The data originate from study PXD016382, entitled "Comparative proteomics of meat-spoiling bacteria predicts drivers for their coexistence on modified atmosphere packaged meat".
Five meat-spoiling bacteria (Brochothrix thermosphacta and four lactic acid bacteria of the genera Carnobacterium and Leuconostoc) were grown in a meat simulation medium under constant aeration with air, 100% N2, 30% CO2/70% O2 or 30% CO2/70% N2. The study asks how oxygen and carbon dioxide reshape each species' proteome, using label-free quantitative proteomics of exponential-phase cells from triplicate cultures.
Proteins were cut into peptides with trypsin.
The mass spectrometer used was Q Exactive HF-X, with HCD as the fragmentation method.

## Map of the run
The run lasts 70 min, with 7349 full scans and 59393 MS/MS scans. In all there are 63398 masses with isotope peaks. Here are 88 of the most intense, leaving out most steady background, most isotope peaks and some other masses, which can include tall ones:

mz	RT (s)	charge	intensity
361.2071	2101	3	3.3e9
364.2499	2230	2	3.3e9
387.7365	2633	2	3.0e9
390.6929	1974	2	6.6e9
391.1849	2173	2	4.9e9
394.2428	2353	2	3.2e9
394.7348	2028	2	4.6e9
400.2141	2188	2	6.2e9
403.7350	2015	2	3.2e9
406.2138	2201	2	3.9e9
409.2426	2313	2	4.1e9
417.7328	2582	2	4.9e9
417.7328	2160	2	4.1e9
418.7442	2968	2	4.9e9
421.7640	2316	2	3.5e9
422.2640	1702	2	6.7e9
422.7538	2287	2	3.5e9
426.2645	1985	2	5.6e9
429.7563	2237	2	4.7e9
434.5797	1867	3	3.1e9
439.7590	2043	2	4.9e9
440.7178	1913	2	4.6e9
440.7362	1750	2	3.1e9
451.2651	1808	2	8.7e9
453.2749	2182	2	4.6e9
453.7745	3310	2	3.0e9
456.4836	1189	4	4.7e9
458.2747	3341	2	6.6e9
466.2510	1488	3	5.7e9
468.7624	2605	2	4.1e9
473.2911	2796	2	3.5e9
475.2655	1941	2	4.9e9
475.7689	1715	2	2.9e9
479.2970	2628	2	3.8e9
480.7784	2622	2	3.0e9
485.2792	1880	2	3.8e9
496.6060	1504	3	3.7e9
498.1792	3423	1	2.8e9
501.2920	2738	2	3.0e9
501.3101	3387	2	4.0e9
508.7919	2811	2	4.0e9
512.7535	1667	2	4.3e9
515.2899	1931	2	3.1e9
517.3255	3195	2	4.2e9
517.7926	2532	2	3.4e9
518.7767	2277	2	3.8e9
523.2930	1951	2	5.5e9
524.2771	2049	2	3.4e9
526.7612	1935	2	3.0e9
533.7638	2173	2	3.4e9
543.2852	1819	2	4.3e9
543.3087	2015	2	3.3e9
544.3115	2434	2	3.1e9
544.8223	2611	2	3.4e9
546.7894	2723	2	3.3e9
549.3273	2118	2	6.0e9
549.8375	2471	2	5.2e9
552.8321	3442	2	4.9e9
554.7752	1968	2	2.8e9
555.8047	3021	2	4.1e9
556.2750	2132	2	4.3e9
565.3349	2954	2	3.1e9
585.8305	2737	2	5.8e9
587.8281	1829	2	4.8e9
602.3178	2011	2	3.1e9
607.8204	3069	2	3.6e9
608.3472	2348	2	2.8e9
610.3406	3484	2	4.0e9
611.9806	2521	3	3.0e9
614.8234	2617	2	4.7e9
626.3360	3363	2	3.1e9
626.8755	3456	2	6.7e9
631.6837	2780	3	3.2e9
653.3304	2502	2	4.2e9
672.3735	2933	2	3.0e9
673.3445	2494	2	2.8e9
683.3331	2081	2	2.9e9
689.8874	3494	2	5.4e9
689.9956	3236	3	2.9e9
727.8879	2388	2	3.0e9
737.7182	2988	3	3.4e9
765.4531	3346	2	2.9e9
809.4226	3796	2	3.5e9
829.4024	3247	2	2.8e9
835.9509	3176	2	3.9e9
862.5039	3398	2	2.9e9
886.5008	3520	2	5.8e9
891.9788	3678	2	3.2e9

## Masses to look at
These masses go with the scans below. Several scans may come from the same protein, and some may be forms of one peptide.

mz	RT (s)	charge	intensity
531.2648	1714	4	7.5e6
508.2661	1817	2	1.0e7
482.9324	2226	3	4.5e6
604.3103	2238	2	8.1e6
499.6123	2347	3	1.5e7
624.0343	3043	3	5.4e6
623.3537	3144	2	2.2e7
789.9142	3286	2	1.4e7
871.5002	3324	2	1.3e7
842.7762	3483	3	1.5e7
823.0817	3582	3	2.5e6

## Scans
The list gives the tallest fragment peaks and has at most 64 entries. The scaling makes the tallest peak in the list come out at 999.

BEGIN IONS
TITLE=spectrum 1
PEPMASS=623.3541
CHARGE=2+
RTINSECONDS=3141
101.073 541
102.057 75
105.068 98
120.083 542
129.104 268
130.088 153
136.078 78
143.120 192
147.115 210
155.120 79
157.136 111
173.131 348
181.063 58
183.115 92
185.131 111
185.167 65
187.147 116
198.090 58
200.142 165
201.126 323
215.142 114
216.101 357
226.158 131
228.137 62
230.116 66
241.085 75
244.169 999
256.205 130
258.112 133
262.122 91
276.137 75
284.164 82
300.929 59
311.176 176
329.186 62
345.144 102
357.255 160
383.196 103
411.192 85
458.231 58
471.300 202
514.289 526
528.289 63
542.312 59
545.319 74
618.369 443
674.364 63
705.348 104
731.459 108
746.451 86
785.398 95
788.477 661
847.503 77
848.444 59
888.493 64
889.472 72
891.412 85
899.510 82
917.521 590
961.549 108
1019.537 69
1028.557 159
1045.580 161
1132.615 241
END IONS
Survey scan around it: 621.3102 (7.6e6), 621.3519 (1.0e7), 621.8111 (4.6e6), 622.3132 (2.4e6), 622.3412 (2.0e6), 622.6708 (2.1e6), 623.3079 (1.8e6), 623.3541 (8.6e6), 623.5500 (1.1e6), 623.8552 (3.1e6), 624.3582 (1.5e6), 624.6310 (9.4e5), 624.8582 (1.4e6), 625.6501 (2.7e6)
Best hit: LSQEGLFNLPK
Probability correct: 99%
Peak assignments: y2 244.169, y7 788.477, y8 917.521, Imm-F 120.083, Imm-Q 101.073, y9-H2O 2+ 514.289, y5 618.369, SQ internal 216.101, a2 173.131, b2 201.126, y1-H2O 129.104, y10 1132.615, y1 147.115, y4 471.300, b3-H2O 311.176, NL-CO internal 200.142, y9 1045.580, y3 357.255, y9-NH3 1028.557, y1-NH3 130.088, QE internal 258.112, y2-H2O 226.158, y6 731.459, SQE internal 345.144, b2-H2O 183.115, FN internal 262.122, y8-H2O 899.510, Imm-E 102.057, QE-CO internal 230.116, b3 329.186, NL internal 228.137, b4 458.231, SQ-H2O internal 198.090

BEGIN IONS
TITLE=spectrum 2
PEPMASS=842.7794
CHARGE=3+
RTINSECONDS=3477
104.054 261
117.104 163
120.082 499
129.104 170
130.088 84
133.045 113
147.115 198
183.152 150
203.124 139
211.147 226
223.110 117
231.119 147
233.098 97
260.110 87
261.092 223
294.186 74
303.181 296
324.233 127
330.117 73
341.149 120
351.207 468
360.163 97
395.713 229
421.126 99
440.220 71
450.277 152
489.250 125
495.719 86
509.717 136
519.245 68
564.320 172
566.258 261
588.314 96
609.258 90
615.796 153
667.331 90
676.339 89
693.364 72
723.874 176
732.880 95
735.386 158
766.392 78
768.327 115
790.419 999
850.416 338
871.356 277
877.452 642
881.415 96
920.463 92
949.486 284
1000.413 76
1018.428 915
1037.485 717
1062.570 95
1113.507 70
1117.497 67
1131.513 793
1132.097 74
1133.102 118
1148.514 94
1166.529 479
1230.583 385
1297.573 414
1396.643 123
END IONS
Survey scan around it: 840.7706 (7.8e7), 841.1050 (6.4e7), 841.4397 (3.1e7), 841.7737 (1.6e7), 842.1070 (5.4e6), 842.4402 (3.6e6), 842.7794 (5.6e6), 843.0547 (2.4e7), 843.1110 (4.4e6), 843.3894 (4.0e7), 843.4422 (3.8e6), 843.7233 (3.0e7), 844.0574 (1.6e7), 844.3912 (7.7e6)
Best hit: IPIISSVGHETDNTLVDFVADQR
Probability correct: 90%
Peak assignments: Imm-F 120.082, y7 850.416, y2 303.181, y8 949.486, b2 211.147, b14-H2O 2+ 723.874, y6 735.386, a2 183.152, b3 324.233, y4 489.250, y5 588.314, b14 2+ 732.880, y9 1062.570

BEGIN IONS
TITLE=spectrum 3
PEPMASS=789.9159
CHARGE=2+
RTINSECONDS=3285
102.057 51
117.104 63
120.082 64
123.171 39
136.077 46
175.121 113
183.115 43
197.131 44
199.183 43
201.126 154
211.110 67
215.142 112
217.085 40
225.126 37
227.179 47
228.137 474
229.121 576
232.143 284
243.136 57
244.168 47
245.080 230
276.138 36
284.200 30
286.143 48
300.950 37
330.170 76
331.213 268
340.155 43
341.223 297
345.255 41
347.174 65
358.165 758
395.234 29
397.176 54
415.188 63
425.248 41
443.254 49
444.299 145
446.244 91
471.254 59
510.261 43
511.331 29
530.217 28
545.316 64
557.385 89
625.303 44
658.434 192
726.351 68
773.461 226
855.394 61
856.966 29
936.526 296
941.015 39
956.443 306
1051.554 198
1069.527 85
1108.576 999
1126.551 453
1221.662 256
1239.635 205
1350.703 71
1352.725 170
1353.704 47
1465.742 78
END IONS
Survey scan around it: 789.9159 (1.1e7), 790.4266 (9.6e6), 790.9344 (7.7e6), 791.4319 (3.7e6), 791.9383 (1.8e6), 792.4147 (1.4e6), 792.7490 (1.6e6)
Best hit: IDELGDYDTLIVGR
Probability correct: 99%
Peak assignments: y10 1108.576, b3 358.165, b2 229.121, y8 936.526, y2 232.143, y3 331.213, y11 1221.662, DE internal 245.080, y7 773.461, y9 1051.554, y6 658.434, a2 201.126, y4 444.299, y1 175.121, TL internal 215.142, y5 557.385, y13 1465.742, a3 330.170, y12 1350.703, b2-H2O 211.110, DELG internal 415.188, b4 471.254, EL internal 243.136, Imm-E 102.057, a4 443.254, LGD internal 286.143, LI internal 227.179, Imm-Y 136.077, TL-H2O internal 197.131, b3-H2O 340.155, LI-CO internal 199.183, b5-H2O 510.261, DT internal 217.085, EL-H2O internal 225.126
Apparently also in the isolation window: VQLLGITETSFSER (2+, m/z 790.43): b2 228.137, b3 341.223, b5 511.331, y5 625.303, y6 726.351, y7 855.394, y8 956.443, y9 1069.527, y10 1126.551, y11 1239.635, y12 1352.725

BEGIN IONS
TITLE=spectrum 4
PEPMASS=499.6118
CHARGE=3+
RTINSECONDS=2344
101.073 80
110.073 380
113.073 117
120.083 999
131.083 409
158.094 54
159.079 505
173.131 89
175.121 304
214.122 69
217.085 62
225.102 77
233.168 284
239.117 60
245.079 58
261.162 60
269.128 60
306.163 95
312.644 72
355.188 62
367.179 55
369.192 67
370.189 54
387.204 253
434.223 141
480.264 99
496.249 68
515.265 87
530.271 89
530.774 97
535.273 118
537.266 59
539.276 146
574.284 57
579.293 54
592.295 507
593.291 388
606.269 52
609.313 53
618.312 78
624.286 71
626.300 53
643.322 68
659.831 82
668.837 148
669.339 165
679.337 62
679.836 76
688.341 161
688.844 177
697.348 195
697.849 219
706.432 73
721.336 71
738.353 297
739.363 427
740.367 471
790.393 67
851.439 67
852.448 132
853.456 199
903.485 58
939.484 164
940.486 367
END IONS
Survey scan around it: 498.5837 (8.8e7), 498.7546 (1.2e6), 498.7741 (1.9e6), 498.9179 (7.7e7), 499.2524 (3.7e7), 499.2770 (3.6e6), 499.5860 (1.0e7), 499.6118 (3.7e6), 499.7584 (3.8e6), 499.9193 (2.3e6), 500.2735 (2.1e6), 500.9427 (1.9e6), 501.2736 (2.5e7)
Best hit: ITQHIIFQQPDR isolated at M+1
Probability correct: 95%
Peak assignments: Imm-F 120.083, Imm-H 110.073, y1 175.121, y3 387.204, b4 480.264, y4 515.265, Imm-Q 101.073, b6 706.432, y5 643.322, y6 790.393, y3-H2O 369.192, y7 903.485, TQH internal 367.179, y1-NH3 158.094, y5-NH3 626.300

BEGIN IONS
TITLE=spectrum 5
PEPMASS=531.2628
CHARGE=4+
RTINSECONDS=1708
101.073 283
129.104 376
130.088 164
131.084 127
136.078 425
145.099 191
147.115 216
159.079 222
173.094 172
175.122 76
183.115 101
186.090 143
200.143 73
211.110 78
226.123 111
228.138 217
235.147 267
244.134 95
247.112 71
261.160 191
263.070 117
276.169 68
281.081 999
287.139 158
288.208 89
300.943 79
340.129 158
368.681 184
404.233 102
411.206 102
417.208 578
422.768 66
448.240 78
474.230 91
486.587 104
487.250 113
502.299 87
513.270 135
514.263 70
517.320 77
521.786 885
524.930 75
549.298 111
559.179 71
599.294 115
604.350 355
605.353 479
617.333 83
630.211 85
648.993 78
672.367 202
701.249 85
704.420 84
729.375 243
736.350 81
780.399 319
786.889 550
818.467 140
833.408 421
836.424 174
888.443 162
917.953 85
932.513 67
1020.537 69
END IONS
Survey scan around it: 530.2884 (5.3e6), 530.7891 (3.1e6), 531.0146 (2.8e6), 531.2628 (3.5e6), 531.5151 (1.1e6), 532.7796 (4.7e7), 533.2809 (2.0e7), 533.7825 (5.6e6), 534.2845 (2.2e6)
Best hit: TGQYVDGSGHVVDKETTAEK isolated at M+1
Probability correct: 90%
Peak assignments: y15 2+ 786.889, Imm-Y 136.078, y1-H2O 129.104, Imm-Q 101.073, y14 2+ 729.375, b2 159.079, y1 147.115, y16 2+ 836.424, y1-NH3 130.088, b3 287.139, a2 131.084, y5 549.298, y14 3+ 486.587, y17 2+ 917.953, y15 3+ 524.930, y9 1020.537

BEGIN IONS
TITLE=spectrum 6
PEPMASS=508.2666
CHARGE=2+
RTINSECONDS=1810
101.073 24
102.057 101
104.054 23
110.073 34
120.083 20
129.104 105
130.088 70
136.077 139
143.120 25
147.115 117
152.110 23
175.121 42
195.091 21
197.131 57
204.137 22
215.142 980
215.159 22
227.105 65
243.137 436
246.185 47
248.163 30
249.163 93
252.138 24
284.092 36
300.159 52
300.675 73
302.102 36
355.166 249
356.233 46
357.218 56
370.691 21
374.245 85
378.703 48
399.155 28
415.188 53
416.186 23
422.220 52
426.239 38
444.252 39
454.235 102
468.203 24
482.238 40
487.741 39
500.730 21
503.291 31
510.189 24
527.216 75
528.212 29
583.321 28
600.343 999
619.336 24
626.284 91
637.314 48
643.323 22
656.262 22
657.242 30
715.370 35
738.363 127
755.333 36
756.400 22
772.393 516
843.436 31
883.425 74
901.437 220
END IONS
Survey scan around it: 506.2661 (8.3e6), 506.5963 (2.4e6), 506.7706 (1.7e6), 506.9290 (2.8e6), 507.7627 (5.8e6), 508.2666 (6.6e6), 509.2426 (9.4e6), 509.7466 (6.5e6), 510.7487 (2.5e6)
Best hit: unidentified

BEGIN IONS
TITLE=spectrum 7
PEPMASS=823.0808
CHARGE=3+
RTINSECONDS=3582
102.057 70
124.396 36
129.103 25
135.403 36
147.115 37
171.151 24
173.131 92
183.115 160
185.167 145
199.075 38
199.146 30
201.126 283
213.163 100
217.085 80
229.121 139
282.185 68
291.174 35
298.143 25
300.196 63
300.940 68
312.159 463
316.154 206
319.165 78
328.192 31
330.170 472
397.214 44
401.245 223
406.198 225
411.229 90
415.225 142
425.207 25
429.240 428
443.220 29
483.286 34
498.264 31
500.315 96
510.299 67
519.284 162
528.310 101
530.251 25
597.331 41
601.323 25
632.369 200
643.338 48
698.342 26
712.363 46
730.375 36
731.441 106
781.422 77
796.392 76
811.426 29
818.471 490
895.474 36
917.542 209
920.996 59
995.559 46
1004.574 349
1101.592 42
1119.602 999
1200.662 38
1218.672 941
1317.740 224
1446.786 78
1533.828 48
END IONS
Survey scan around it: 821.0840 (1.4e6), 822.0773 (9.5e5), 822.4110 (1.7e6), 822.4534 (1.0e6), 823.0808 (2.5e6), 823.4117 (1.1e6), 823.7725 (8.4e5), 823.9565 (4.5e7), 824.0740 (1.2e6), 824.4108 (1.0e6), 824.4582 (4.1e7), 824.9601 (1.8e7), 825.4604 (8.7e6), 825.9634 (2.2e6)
Best hit: none found

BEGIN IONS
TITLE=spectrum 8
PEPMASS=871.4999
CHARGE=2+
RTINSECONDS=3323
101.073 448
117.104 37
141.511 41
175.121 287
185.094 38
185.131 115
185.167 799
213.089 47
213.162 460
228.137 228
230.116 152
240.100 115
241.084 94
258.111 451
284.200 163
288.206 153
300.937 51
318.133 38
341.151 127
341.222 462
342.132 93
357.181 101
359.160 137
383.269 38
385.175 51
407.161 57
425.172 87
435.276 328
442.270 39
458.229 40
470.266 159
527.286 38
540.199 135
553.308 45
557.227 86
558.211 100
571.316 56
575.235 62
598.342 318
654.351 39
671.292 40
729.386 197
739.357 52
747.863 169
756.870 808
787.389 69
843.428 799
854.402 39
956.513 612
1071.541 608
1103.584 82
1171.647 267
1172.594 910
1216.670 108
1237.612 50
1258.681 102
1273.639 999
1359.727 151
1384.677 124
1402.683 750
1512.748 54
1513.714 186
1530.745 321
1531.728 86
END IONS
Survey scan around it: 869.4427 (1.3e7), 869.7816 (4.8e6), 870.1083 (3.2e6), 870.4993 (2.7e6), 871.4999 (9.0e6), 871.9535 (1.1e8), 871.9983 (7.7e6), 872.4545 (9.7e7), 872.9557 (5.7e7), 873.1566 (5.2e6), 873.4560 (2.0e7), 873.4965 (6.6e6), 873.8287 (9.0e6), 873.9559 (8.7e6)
Best hit: IAVVTSPTGAVIEDITR
Probability correct: 90%
Peak assignments: y9-NH3 956.513, y1 175.121, y11 1171.647, y6-NH3 729.386, b3 284.200, y13 1359.727, b2 185.131, y12 1258.681, b4 383.269
Apparently also in the isolation window: IVQETTDINMYFIR (2+, m/z 871.95): b2 213.162, y2 288.206, b3 341.222, y3 435.276, b4 470.266, b5 571.316, y4 598.342, b7 787.389, y6 843.428, y8 1071.541, y9 1172.594, y10 1273.639, y11 1402.683, y12 1530.745

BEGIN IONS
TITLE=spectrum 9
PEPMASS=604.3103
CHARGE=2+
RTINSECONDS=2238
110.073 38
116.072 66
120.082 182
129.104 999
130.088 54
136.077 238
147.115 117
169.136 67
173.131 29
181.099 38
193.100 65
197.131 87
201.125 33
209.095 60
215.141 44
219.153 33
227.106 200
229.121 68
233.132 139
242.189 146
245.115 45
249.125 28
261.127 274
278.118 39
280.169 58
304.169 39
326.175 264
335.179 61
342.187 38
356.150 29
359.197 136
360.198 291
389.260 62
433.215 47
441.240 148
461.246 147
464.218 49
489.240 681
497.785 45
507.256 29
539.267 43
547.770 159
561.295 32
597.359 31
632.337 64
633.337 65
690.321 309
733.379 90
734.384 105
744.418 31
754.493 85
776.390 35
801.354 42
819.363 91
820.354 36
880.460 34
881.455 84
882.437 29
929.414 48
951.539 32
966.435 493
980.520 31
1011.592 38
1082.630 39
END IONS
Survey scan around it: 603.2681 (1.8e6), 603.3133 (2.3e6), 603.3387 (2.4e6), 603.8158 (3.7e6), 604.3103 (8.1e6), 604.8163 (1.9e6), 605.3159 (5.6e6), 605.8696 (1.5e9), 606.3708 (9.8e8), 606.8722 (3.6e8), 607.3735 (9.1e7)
Best hit: LKFEPEEGMK
Probability correct: 99%
Peak assignments: y1-H2O 129.104, y8 966.435, y6 690.321, y2-NH3 261.127, Imm-F 120.082, y9 2+ 547.770, b2 242.189, y1 147.115, y7 819.363, b3 389.260, y3 335.179, y1-NH3 130.088, y4 464.218, y7-H2O 801.354, EPE internal 356.150

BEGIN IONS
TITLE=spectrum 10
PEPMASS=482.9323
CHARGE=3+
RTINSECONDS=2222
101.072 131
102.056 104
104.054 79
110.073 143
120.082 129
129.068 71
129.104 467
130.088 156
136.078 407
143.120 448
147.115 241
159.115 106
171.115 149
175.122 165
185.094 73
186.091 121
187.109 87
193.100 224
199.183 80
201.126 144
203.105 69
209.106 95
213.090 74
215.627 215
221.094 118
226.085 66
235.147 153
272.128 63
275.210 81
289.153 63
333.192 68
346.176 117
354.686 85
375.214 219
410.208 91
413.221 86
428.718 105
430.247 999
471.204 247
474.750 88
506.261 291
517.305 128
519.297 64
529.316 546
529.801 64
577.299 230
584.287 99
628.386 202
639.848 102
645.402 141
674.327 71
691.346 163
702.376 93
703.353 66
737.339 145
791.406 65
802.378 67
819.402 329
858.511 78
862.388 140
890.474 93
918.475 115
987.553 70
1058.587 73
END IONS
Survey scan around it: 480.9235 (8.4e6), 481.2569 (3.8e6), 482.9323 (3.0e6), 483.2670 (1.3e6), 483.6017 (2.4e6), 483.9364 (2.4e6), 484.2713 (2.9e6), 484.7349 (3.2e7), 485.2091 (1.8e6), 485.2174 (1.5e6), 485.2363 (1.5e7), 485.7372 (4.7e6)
Best hit: RAFMANQVVPASR
Probability correct: 99%
Peak assignments: y4 430.247, y5 529.316, b7 819.402, b4 506.261, b5 577.299, y4 2+ 215.627, y6 628.386, y1 175.122, b6 691.346, Imm-Q 101.072, Imm-F 120.082, AN internal 186.091, b6 2+ 346.176, b8 918.475, a8 890.474, b7 2+ 410.208, y4-NH3 413.221, Imm-M 104.054, y3 333.192, b7-NH3 802.378, a7 791.406, b5 2+ 289.153

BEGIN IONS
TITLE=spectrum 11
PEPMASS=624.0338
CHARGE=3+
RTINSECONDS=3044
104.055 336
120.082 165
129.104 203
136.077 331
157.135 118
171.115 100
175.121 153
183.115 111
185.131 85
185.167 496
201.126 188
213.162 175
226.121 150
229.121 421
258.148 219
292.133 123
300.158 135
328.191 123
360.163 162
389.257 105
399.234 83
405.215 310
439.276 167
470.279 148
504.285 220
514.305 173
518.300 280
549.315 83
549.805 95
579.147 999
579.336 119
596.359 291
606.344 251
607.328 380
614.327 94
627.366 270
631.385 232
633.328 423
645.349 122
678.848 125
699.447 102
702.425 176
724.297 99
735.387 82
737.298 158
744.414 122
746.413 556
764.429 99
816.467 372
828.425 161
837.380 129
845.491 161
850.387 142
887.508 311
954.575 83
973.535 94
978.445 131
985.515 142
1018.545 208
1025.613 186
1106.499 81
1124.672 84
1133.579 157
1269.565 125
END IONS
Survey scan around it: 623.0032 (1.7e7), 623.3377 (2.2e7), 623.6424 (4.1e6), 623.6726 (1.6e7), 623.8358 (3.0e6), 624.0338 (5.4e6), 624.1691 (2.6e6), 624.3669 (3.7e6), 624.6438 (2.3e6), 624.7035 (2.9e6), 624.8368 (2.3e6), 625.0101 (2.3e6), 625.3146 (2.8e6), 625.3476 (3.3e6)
Best hit: KIAVVTSPTGAVIEDITR
Probability correct: 99%
Peak assignments: y6 746.413, y5 633.328, y4 504.285, b11 1025.613, y7 845.491, y1 175.121, y3 389.257, b7 699.447, y9 973.535, b12 1124.672, b10 954.575
Apparently also in the isolation window: LDMANALLGSNK (2+, m/z 623.84): b2 229.121, b3 360.163, y4 405.215, y5 518.300, y6 631.385, y7 702.425, y8 816.467, y9 887.508, y10 1018.545, y11 1133.579

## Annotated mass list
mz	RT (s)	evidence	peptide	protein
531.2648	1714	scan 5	TGQYVDGSGHVVDKETTAEK isolated at M+1	PASTA domain-containing protein (A0A9Q3SZ38)
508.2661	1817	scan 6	unassigned	-
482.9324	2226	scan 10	RAFMANQVVPASR	PASTA domain-containing protein (A0A9Q3SZ38)
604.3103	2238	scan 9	LKFEPEEGMK	xseA
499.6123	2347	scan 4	ITQHIIFQQPDR isolated at M+1	xseA
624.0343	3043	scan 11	KIAVVTSPTGAVIEDITR	xseA
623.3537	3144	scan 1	LSQEGLFNLPK	xseA
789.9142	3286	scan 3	IDELGDYDTLIVGR	xseA
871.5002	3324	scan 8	IAVVTSPTGAVIEDITR	xseA
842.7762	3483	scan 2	IPIISSVGHETDNTLVDFVADQR	xseA
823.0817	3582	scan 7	unassigned	-

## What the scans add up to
- Scans 1, 2, 3, 4, 8, 9 and 11: 7 peptides of Exodeoxyribonuclease 7 large subunit (xseA, A0A9Q3XSM0). These scans cover residues 71-80, 122-132, 141-158, 192-205, 230-252 and 300-311 of its 428 residues.
- Scans 5 and 10: 2 peptides of PASTA domain-containing protein (KIJ12_08555, A0A9Q3SZ38). These scans cover residues 58-70 and 106-125 of its 726 residues.